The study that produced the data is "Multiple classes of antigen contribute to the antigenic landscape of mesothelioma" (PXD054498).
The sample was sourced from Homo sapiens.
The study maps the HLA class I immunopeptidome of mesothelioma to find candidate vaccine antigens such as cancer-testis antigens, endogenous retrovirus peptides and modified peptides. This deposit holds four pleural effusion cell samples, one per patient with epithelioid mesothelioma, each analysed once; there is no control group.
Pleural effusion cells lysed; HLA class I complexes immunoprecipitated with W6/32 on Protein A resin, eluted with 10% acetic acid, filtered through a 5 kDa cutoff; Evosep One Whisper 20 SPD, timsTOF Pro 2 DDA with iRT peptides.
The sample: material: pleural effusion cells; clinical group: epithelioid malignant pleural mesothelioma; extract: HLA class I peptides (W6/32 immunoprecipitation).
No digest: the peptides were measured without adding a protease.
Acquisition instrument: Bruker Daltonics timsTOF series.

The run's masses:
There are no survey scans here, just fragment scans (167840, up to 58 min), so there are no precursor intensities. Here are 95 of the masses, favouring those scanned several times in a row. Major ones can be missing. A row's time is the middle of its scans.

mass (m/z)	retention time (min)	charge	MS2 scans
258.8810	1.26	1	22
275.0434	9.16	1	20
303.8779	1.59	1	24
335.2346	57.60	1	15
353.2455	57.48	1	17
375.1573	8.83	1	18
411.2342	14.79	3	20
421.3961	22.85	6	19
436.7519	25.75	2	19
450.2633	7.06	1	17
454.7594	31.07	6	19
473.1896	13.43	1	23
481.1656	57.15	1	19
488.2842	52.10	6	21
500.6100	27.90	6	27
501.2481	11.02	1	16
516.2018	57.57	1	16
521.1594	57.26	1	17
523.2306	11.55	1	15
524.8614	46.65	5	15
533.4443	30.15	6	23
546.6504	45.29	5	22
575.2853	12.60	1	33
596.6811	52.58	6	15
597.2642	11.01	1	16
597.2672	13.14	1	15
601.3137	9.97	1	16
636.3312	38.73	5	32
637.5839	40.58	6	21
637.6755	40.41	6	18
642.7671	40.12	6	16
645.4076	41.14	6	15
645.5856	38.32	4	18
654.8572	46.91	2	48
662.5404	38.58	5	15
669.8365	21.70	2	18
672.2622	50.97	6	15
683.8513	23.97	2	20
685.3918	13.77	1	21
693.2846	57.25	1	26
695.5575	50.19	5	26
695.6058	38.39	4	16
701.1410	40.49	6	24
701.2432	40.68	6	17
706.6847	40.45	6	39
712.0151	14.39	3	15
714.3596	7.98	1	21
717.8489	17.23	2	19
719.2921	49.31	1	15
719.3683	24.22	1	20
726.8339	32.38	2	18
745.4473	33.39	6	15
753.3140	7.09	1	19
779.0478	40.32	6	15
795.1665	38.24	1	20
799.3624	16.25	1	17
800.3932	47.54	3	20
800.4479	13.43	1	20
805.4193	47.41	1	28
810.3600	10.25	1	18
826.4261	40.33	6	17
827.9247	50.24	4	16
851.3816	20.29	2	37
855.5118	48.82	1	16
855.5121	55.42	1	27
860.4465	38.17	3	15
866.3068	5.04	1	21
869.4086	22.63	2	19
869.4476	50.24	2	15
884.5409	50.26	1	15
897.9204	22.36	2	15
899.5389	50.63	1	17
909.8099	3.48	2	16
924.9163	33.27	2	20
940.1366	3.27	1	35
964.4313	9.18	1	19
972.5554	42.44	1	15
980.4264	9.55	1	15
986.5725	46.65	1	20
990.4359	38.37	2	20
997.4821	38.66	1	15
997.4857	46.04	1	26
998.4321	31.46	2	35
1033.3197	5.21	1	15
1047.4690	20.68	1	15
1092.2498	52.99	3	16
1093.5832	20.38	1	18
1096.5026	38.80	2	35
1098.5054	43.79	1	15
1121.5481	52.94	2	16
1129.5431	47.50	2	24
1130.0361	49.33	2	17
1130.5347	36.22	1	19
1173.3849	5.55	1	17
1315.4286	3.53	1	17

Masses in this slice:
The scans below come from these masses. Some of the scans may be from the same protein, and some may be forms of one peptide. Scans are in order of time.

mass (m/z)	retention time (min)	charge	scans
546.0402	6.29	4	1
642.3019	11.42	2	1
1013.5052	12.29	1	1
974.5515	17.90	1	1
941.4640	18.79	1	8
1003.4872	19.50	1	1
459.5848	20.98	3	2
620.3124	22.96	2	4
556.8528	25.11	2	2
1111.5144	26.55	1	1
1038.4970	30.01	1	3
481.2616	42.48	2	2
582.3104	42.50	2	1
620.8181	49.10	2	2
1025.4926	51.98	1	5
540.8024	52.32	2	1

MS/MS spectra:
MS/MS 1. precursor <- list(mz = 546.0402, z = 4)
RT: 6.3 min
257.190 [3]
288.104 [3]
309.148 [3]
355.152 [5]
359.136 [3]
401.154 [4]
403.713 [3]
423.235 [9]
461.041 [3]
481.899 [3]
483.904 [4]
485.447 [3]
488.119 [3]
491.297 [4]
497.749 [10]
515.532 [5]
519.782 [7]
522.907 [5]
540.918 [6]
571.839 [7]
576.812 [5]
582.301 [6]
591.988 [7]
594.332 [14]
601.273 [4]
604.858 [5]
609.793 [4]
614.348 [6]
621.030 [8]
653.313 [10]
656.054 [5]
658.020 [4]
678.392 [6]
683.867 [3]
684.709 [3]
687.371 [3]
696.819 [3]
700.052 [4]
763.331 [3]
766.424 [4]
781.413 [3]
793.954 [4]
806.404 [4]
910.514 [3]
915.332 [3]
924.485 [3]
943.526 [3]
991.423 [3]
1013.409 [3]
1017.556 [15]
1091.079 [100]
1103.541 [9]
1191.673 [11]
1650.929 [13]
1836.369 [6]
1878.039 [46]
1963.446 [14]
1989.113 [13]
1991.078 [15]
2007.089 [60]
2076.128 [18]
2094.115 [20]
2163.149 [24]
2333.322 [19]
Match: SSEQVSRKKAKGNKTETRF, probable
Source protein: RNA-binding protein 28 (RBM28, Q9NW13)
Fragment matches:
ion	m/z
precursor++	1091.08
y17	2007.09
y16	1878.04
y18	2094.12
y18-H2O	2076.13
y17-H2O	1989.11
y14	1650.93
y5	653.31
y3	423.24
y6	781.41

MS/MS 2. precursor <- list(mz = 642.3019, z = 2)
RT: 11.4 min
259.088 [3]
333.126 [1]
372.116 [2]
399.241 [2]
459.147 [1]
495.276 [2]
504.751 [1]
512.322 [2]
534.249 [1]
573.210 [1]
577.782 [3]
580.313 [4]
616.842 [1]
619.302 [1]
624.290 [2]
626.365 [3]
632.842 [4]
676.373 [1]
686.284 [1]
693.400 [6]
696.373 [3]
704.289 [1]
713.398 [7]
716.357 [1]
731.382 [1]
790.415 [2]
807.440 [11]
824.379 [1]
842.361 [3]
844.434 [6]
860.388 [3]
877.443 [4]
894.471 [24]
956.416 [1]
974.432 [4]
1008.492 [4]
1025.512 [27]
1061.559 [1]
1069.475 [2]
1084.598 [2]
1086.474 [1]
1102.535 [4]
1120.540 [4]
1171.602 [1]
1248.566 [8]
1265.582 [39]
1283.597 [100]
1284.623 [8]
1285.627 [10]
Match: EEMSNLRNKY, secure
Source protein: Desmoplakin (DSP, P15924)
Fragment matches:
ion	m/z
precursor	1283.60
y8	1025.51
y7	894.47
y6	807.44
y5	693.40
y7-NH3	877.44
b9	1102.54
y4	580.31
y8-NH3	1008.49
b8	974.43
b2	259.09
b7	860.39
y9++	577.78
y6-NH3	790.42
internal RNK	399.24
b3-H2O	372.12
internal LRNK	512.32
b8-H2O	956.42
b6	704.29
y5-NH3	676.37
internal MSN	333.13
y8-NH3++	504.75
b4-H2O	459.15
b6-H2O	686.28

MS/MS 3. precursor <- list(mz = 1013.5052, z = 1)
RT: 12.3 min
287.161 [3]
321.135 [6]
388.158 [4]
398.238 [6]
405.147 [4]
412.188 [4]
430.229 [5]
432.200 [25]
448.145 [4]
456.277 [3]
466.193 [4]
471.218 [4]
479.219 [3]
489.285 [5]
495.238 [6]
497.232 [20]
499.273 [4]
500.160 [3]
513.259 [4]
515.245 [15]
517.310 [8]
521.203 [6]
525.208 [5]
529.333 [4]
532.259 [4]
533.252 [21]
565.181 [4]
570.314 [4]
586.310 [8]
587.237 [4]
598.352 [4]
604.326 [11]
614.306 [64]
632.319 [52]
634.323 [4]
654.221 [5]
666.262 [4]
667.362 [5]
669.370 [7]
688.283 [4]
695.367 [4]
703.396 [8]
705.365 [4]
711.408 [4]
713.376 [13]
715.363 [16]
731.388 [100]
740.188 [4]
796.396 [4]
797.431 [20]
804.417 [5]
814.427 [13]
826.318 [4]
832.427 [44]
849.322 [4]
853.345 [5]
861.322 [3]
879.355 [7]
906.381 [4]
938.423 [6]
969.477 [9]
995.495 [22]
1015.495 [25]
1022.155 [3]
Match: SESKTVVTY, secure
Source protein: ICOS ligand (ICOSLG, O75144)
Fragment matches:
ion	m/z
b7	731.39
b6-H2O	614.31
b6	632.32
b8	832.43
b4	432.20
precursor-H2O	995.50
b5	533.25
y7	797.43
b5-H2O	515.25
b7-H2O	713.38
b8-H2O	814.43
a6	604.33
a7	703.40

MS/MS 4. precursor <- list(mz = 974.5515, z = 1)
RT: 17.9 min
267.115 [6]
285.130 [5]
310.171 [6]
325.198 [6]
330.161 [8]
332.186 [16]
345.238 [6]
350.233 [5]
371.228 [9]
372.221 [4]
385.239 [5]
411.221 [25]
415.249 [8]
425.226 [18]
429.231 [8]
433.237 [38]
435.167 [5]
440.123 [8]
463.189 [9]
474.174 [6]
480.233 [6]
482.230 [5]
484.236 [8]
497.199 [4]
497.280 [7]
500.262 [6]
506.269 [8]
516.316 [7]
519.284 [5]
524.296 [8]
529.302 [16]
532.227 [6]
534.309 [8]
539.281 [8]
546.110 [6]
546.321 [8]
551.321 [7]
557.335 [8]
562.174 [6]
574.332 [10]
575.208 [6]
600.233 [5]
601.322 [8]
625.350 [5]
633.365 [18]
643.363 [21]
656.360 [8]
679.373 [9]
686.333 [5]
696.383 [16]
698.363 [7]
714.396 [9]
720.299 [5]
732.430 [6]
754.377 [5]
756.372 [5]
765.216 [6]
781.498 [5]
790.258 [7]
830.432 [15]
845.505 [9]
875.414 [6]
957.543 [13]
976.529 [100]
Match: ELVSITANK, secure
Source protein: Serine hydroxymethyltransferase, mitochondrial (SHMT2, P34897)
Fragment matches:
ion	m/z
y4	433.24
b4-H2O	411.22
b6	643.36
b7-H2O	696.38
y3	332.19
y8	845.51
b7	714.40
y5	546.32
b4	429.23
b6-H2O	625.35

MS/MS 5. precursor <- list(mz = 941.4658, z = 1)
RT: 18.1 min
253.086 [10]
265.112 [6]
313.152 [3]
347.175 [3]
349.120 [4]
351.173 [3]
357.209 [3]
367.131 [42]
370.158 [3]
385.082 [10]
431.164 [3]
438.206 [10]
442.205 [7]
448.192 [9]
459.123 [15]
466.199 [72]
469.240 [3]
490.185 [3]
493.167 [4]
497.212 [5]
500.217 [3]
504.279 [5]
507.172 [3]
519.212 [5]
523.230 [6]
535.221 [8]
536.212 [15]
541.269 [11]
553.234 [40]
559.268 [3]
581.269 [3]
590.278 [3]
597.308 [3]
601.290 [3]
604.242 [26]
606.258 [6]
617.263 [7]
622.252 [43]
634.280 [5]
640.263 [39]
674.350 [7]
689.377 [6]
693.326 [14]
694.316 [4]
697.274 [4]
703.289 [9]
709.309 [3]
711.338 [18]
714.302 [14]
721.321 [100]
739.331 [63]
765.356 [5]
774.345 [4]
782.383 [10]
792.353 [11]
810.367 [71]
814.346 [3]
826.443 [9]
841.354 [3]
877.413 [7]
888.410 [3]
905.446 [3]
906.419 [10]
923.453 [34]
Match: DHNVSSVAI, secure
Source protein: Platelet-activating factor acetylhydrolase IB subunit beta (PAFAH1B1, P43034)
Fragment matches:
ion	m/z
b7-H2O	721.32
b4	466.20
b8	810.37
b7	739.33
b6-H2O	622.25
b3	367.13
b5	553.23
b6	640.26
precursor-H2O	923.45
a7	711.34
b5-NH3	536.21
b8-H2O	792.35
a8	782.38
a4	438.21
b2	253.09
b4-H2O	448.19
y8	826.44
b5-H2O	535.22
y7	689.38
internal HNV	351.17

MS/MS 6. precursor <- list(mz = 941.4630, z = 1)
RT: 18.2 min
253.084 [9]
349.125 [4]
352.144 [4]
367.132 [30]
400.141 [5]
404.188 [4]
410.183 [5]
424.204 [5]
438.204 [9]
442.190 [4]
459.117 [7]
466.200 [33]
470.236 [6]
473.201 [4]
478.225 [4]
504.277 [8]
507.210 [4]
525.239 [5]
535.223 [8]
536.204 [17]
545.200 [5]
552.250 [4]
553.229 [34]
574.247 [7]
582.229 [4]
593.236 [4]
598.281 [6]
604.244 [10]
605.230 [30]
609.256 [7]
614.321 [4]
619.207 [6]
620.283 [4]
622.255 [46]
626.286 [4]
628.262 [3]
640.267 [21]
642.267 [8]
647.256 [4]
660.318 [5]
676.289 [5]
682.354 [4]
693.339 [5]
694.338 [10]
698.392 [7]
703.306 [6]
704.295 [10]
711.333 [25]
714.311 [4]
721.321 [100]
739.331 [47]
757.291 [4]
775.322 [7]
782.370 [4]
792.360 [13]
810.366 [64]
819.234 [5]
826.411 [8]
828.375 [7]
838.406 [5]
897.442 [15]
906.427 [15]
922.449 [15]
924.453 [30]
The same precursor as scan 5 and at about the same time. Recurring here: that scan's b3, b4, b5, b6, b7 and b8.
Match: DHNVSSVAI, secure
Source protein: Platelet-activating factor acetylhydrolase IB subunit beta (PAFAH1B1, P43034)
Fragment matches:
ion	m/z
b7-H2O	721.32
b8	810.37
b7	739.33
b6-H2O	622.26
b5	553.23
b4	466.20
b3	367.13
a7	711.33
b6	640.27
b5-NH3	536.20
b8-H2O	792.36
a4	438.20
b5-H2O	535.22
a5	525.24
a8	782.37

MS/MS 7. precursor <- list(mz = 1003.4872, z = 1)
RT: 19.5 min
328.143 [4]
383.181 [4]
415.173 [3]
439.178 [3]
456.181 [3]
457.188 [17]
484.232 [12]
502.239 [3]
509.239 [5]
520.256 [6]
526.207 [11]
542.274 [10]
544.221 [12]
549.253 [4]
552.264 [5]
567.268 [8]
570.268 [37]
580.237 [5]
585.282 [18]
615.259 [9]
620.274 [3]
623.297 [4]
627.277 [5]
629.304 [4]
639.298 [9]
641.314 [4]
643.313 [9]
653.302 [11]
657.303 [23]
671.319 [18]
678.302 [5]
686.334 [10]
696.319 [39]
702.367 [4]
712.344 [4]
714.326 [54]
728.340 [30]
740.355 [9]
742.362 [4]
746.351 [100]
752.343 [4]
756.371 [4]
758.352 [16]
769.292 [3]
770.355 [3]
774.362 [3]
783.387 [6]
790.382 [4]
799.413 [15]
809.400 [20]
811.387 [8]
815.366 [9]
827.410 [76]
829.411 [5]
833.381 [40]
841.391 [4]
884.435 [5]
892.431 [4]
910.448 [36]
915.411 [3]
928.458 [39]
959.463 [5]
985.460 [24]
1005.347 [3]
Match: AVSPETELTG, secure
Source protein: ICOS ligand (ICOSLG, O75144)
Fragment matches:
ion	m/z
y7	746.35
b8	827.41
b7	714.33
y8	833.38
b9	928.46
b7-H2O	696.32
internal PETEL	570.27
b9-H2O	910.45
y7-H2O	728.34
b8-H2O	809.40
internal PETELT	671.32
b6	585.28
internal PETE	457.19
a8	799.41
b5	484.23
a7	686.33
y8-H2O	815.37
b6-H2O	567.27
y5	520.26
internal PET	328.14
internal SPET	415.17
y5-H2O	502.24

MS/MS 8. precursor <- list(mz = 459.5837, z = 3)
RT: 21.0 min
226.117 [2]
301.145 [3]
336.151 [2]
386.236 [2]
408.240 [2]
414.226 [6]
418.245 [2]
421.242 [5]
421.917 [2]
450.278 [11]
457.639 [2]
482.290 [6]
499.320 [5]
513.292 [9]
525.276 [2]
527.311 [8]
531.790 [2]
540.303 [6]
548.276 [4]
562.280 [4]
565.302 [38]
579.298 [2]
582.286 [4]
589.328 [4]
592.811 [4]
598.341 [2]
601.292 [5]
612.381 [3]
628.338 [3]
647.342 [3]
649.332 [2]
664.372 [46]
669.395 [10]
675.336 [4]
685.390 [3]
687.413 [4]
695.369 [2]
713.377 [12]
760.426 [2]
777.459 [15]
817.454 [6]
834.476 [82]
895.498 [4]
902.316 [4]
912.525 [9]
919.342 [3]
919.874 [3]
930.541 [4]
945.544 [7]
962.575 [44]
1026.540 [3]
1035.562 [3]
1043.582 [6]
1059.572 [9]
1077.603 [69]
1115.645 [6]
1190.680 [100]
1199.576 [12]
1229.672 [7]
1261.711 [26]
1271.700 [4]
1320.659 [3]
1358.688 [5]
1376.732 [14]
Match: DAIDKGLVDRKF, secure
Source protein: Desmoplakin (DSP, P15924)
Fragment matches:
ion	m/z
y10	1190.68
y7	834.48
y9	1077.60
y5	664.37
y8	962.58
y4	565.30
y11	1261.71
y6	777.46
precursor	1376.73
b7	713.38
y3	450.28
y9-H2O	1059.57
y8-NH3	945.54
internal IDKG	414.23
y7-NH3	817.45
y11+++	421.24
y4-NH3	548.28
b6-H2O	582.29
a7	685.39
y5-NH3	647.34
internal DKG	301.15
y6-NH3	760.43
b7-H2O	695.37

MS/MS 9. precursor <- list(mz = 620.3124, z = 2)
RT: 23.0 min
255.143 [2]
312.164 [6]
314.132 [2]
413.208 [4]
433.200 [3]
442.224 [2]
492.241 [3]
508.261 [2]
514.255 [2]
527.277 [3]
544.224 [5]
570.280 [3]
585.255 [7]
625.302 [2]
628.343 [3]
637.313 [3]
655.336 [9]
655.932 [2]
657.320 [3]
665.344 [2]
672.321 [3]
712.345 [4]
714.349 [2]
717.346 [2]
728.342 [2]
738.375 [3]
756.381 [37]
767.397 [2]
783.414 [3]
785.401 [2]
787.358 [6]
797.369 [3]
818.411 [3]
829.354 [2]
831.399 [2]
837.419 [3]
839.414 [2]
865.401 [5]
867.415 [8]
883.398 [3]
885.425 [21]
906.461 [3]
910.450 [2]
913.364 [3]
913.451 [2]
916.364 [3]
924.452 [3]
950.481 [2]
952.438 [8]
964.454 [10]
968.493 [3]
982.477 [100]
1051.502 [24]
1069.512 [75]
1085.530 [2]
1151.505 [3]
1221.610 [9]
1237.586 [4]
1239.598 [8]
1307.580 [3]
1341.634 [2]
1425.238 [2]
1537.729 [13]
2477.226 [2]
Relative to scan 7, this peptide measures about 236.13 Da heavier. Shifted by that mass: that scan's y5 to 756.38 (y7 here), y7 to 982.48 (y9 here), y8 to 1069.51 (y10 here).
Match: AVSPETELTGHV, secure
Source protein: ICOS ligand (ICOSLG, O75144)
Fragment matches:
ion	m/z
y9	982.48
y10	1069.51
y7	756.38
y10-H2O	1051.50
y8	885.43
y6	655.34
precursor	1239.60
y8-H2O	867.42
y3	312.16
y4	413.21
y7-H2O	738.38
internal PETEL	570.28
internal SPE	314.13
y2	255.14
b9-H2O	910.45

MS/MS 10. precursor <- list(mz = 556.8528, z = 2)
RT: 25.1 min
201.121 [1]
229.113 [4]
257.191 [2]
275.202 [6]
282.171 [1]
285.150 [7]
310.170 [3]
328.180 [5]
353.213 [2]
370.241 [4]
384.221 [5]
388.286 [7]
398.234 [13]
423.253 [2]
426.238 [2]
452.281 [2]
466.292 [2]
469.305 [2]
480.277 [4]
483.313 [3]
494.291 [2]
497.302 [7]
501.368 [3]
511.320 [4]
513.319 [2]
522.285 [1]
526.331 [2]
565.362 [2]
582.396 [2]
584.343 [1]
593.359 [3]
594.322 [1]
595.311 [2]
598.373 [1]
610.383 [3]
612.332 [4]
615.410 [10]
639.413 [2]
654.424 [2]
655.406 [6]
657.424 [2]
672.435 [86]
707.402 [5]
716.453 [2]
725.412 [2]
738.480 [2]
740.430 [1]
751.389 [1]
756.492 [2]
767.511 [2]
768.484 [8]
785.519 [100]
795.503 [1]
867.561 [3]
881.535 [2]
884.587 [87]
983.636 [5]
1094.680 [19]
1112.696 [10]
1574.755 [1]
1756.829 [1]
Match: EVVLGNIIKK, secure
Source protein: Voltage-gated potassium channel subunit beta-2 (KCNAB2, Q13303)
Fragment matches:
ion	m/z
y7	785.52
y8	884.59
y6	672.44
internal LGNI	398.23
y5	615.41
precursor	1112.70
y7-NH3	768.48
internal LGN	285.15
y3	388.29
y2	275.20
y6-NH3	655.41
b7-H2O	707.40
b3	328.18
y9	983.64
internal VLGN	384.22
b2	229.11
b5-H2O	480.28
b6	612.33
y4	501.37
y8-NH3	867.56
b3-H2O	310.17
b7	725.41
y2-H2O	257.19
b6-NH3	595.31
internal NIIK	469.31
b4-H2O	423.25
y5-NH3	598.37
a2	201.12
b6-H2O	594.32

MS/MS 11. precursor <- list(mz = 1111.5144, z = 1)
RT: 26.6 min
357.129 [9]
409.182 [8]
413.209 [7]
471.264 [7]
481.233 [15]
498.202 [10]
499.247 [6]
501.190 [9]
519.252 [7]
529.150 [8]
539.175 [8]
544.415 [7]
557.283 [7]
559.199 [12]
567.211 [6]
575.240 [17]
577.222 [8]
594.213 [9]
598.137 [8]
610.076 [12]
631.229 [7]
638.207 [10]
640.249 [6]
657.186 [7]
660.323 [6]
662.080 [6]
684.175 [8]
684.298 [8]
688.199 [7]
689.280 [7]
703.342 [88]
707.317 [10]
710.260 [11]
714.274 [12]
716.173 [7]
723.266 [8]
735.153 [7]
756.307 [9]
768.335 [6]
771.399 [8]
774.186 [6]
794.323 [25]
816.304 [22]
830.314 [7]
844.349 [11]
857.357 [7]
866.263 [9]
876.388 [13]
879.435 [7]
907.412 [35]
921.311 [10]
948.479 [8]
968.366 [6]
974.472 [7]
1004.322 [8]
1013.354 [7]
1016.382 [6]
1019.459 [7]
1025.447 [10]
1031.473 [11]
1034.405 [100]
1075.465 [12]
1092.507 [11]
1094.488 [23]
Match: HVGDPSNSLW, secure
Source protein: Interferon gamma receptor 1 (IFNGR1, P15260)
Fragment matches:
ion	m/z
y6	703.34
b9	907.41
b8	794.32
precursor-NH3	1094.49
b6-H2O	575.24
b7	707.32
b4	409.18
y8-H2O	857.36
y4	519.25
a9	879.44
y9	974.47
b7-H2O	689.28
internal PSNSL	499.25

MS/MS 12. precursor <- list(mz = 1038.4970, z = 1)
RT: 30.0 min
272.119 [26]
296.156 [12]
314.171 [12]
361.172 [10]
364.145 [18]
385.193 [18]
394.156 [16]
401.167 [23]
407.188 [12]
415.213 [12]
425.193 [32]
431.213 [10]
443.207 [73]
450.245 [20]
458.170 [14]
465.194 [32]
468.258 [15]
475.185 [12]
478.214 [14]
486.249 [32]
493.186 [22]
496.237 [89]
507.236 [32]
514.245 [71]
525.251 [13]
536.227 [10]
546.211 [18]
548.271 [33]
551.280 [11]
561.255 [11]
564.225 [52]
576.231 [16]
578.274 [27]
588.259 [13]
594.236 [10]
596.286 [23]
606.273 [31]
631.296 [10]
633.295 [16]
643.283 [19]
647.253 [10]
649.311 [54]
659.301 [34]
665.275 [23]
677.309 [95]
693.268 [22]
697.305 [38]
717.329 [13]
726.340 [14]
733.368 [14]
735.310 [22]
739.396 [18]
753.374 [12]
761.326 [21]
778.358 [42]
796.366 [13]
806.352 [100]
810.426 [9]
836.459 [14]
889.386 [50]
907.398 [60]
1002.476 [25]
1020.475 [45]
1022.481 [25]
Match: EIAEAYETL, secure
Source protein: DnaJ homolog subfamily B member 9 (DNAJB9, Q9UBS3)
Fragment matches:
ion	m/z
b7	806.35
b6	677.31
b5-H2O	496.24
b4	443.21
b5	514.25
b8	907.40
a6	649.31
b8-H2O	889.39
precursor-H2O	1020.48
y7-H2O	778.36
b6-H2O	659.30
b4-H2O	425.19
internal AYET	465.19
y4-H2O	507.24
a5	486.25
y5-H2O	578.27
internal AEA	272.12
y5	596.29
internal EAYE	493.19
internal EAY	364.15
internal YET	394.16
y7	796.37
y4	525.25
b3	314.17
a4	415.21

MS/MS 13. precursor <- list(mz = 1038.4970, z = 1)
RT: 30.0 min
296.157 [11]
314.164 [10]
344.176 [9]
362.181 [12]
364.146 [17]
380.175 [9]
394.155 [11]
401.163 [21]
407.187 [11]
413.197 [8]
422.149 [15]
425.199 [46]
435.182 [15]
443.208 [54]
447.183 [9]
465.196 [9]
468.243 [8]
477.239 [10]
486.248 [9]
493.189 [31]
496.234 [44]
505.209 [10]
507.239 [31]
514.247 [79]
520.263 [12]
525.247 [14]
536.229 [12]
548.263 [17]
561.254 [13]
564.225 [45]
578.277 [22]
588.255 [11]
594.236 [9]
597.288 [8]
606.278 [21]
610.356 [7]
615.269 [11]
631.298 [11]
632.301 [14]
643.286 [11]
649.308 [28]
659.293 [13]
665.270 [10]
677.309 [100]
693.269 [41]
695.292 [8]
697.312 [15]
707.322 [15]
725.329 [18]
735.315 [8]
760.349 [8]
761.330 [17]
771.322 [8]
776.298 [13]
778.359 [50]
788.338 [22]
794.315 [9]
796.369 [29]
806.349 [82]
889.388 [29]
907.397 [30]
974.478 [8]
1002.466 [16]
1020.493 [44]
Same precursor as scan 12 and at about the same time. Recurring here: that scan's b3, b4, b5, b6, b7, b8, y4 and y7.
Match: EIAEAYETL, secure
Source protein: DnaJ homolog subfamily B member 9 (DNAJB9, Q9UBS3)
Fragment matches:
ion	m/z
b6	677.31
b7	806.35
b5	514.25
b4	443.21
y7-H2O	778.36
b4-H2O	425.20
precursor-H2O	1020.49
b5-H2O	496.23
y4-H2O	507.24
internal EAYE	493.19
b8	907.40
b8-H2O	889.39
y7	796.37
a6	649.31
y5-H2O	578.28
b7-H2O	788.34
y6	725.33
internal EAY	364.15
y6-H2O	707.32
internal AEAY	435.18
y4	525.25
b6-H2O	659.29
internal YET	394.16
b3	314.16
internal AYET	465.20
a5	486.25
y3-H2O	344.18

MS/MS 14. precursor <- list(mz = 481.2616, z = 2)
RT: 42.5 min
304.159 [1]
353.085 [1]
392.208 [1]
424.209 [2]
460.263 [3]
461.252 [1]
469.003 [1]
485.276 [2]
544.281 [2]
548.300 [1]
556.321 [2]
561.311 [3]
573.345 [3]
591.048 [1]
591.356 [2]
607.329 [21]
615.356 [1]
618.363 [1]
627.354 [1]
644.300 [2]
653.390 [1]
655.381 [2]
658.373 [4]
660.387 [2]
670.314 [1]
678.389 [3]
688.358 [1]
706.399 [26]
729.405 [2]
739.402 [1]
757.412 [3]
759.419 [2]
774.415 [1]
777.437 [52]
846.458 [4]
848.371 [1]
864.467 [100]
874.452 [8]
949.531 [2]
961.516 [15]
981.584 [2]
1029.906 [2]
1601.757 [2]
Match: PSAVFRVW, secure
Source protein: Aladin (AAAS, Q9NRG9)
Fragment matches:
ion	m/z
y7	864.47
y6	777.44
y5	706.40
y4	607.33
precursor	961.52
y7-H2O	846.46
b6	658.37
y3	460.26
y2	304.16

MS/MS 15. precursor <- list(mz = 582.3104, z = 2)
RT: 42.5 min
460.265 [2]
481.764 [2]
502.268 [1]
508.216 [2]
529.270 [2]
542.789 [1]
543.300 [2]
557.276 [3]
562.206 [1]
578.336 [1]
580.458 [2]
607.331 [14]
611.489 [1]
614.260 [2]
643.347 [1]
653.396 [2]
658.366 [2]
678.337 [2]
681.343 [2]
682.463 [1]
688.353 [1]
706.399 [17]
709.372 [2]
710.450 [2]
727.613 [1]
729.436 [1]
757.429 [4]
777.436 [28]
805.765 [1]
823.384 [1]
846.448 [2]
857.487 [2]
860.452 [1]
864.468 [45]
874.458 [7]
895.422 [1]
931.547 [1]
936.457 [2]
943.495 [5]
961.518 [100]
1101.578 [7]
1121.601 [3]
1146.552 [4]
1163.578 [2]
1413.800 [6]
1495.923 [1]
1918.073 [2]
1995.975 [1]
Against scan 14, the neutral mass is about 202.10 Da heavier. Shared peaks include scan 14's y3, y4, y5, y6 and y7. Moved by the same mass: that scan's b6 to 860.45 (b8 here).
Match: TTPSAVFRVW, secure
Source protein: Aladin (AAAS, Q9NRG9)
Fragment matches:
ion	m/z
y8	961.52
y7	864.47
y6	777.44
y5	706.40
y4	607.33
y3	460.27
internal PSAVFR	658.37
internal PSAVF	502.27
b8	860.45

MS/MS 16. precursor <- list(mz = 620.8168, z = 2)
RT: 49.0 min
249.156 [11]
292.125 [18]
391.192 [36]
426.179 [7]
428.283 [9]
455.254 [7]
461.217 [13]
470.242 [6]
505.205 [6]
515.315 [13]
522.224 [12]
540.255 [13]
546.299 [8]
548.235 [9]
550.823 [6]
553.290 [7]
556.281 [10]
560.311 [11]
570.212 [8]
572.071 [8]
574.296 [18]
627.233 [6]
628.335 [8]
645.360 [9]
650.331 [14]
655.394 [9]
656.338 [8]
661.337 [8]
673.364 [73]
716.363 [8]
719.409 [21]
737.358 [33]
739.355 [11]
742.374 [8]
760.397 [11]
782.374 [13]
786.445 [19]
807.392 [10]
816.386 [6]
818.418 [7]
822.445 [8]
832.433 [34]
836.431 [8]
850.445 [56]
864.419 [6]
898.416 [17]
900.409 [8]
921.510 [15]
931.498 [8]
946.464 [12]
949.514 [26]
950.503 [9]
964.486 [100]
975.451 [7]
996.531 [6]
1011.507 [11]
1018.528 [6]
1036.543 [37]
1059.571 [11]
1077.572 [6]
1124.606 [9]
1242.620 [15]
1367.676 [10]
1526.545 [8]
Match: YINMKSLVSW, secure
Source protein: Desmoplakin (DSP, P15924)
Fragment matches:
ion	m/z
y8	964.49
b7	850.45
b9	1036.54
b3	391.19
b7-H2O	832.43
b6	737.36
b8	949.51
y6	719.41
y2	292.13
a8	921.51
b5	650.33
internal NMKS	461.22
y8-H2O	946.46
b4	522.22
a2	249.16
y9-H2O	1059.57
internal KSLV	428.28
b8 M+1	950.50
a7	822.45
b8-H2O	931.50
y9	1077.57
b9-H2O	1018.53
b4-NH3	505.21

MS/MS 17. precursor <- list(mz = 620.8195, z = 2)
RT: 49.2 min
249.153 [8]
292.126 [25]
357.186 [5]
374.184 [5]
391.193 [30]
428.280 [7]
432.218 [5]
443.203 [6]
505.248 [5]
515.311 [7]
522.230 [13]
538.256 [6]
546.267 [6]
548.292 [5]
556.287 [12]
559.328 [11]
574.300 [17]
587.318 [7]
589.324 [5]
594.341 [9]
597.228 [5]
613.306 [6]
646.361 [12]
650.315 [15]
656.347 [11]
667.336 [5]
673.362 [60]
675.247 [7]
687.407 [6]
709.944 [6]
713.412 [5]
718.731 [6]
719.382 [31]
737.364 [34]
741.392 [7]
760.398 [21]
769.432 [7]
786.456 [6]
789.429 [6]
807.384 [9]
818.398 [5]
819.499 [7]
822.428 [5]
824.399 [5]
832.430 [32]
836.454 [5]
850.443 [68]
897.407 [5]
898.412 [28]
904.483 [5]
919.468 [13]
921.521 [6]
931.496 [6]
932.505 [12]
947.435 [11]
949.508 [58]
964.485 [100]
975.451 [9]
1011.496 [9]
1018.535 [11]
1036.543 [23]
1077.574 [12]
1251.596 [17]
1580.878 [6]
The same precursor as scan 16 and at about the same time. Recurring here: that scan's b5, b6, b7, b8, b9, y2, y8 and y9.
Match: YINMKSLVSW, secure
Source protein: Desmoplakin (DSP, P15924)
Fragment matches:
ion	m/z
y8	964.49
b7	850.44
b8	949.51
b6	737.36
b7-H2O	832.43
b3	391.19
y2	292.13
b9	1036.54
b5	650.32
b4	522.23
y9	1077.57
b9-H2O	1018.54
y8-NH3	947.44
a2	249.15
internal KSLV	428.28
a8	921.52
b8-H2O	931.50
internal NMK	374.18

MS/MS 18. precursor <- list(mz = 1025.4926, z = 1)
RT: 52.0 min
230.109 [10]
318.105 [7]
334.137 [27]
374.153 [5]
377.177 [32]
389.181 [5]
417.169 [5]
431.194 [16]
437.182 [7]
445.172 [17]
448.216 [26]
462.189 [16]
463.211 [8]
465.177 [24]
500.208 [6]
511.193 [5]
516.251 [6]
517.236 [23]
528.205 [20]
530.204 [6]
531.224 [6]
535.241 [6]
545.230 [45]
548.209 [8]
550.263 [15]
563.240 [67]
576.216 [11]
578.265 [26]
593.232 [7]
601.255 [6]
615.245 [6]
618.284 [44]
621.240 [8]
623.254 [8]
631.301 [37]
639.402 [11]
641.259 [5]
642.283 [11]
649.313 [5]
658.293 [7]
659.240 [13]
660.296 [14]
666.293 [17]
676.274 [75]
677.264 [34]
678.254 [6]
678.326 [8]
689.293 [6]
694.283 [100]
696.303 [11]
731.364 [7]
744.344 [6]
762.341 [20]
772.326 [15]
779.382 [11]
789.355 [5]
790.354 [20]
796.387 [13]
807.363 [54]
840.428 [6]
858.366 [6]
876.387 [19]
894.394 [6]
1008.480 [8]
Match: TQFADMISL, secure
Source protein: Desmoplakin (DSP, P15924)
Fragment matches:
ion	m/z
b6	694.28
b6-H2O	676.27
b5	563.24
b7	807.36
b5-H2O	545.23
y6-H2O	631.30
b6-NH3	677.26
b3	377.18
internal FAD	334.14
y5	578.27
b4	448.22
internal FADM	465.18
b7-NH3	790.35
b8-H2O	876.39
a6	666.29
internal QFAD	462.19
b4-NH3	431.19
y7	796.39
b2	230.11
precursor-NH3	1008.48
internal ADM	318.11
b8	894.39
a5	535.24
b7-H2O	789.36
y6	649.31

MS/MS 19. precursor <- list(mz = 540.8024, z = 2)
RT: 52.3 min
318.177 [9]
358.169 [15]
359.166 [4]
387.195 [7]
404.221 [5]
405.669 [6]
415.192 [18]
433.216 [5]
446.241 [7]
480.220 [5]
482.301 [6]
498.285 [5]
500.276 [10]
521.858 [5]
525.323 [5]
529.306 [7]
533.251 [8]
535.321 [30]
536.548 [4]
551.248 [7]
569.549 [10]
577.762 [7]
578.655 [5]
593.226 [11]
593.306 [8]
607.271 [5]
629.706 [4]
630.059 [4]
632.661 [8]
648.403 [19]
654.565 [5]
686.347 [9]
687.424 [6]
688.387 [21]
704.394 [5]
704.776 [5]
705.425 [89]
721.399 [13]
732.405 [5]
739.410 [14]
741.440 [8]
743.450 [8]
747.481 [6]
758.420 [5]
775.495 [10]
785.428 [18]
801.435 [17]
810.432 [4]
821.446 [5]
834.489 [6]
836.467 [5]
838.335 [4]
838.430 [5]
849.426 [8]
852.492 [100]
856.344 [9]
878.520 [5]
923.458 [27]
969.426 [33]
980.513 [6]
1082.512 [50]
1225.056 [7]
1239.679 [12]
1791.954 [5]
Match: EVFGLFQKL, secure
Source protein: Desmoplakin (DSP, P15924)
Fragment matches:
ion	m/z
y7	852.49
y6	705.43
y4	535.32
y5	648.40
b4-H2O	415.19
internal FGL	318.18
internal GLFQ	446.24
internal FQK	404.22

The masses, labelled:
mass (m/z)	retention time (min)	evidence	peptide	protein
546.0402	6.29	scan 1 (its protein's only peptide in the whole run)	SSEQVSRKKAKGNKTETRF	RBM28 (rests on one peptide)
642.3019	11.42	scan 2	EEMSNLRNKY	DSP
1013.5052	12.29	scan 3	SESKTVVTY	ICOSLG
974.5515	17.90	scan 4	ELVSITANK	SHMT2
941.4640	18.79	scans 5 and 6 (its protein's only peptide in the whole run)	DHNVSSVAI	PAFAH1B1 (rests on one peptide)
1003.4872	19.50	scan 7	AVSPETELTG	ICOSLG
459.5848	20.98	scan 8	DAIDKGLVDRKF	DSP
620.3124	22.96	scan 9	AVSPETELTGHV	ICOSLG
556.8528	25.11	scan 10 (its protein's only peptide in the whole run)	EVVLGNIIKK	KCNAB2 (rests on one peptide)
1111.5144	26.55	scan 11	HVGDPSNSLW	IFNGR1
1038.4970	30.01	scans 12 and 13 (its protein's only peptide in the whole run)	EIAEAYETL	DNAJB9 (rests on one peptide)
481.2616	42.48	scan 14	PSAVFRVW	AAAS
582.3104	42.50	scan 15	TTPSAVFRVW	AAAS
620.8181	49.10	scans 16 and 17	YINMKSLVSW	DSP
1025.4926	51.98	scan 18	TQFADMISL	DSP
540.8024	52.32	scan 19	EVFGLFQKL	DSP

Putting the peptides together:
- Scans 2, 8, 16, 17, 18 and 19: 5 peptides of Desmoplakin (DSP, P15924). These scans cover residues 541-550, 745-753, 1201-1210, 2532-2543 and 2555-2563 of its 2871 residues.
- Scans 3, 7 and 9: 3 peptides of ICOS ligand (ICOSLG, O75144). These scans cover residues 57-65 and 291-302 of its 302 residues.
- Scans 14 and 15: 2 peptides of Aladin (AAAS, Q9NRG9). These scans cover residues 305-314 of its 546 residues.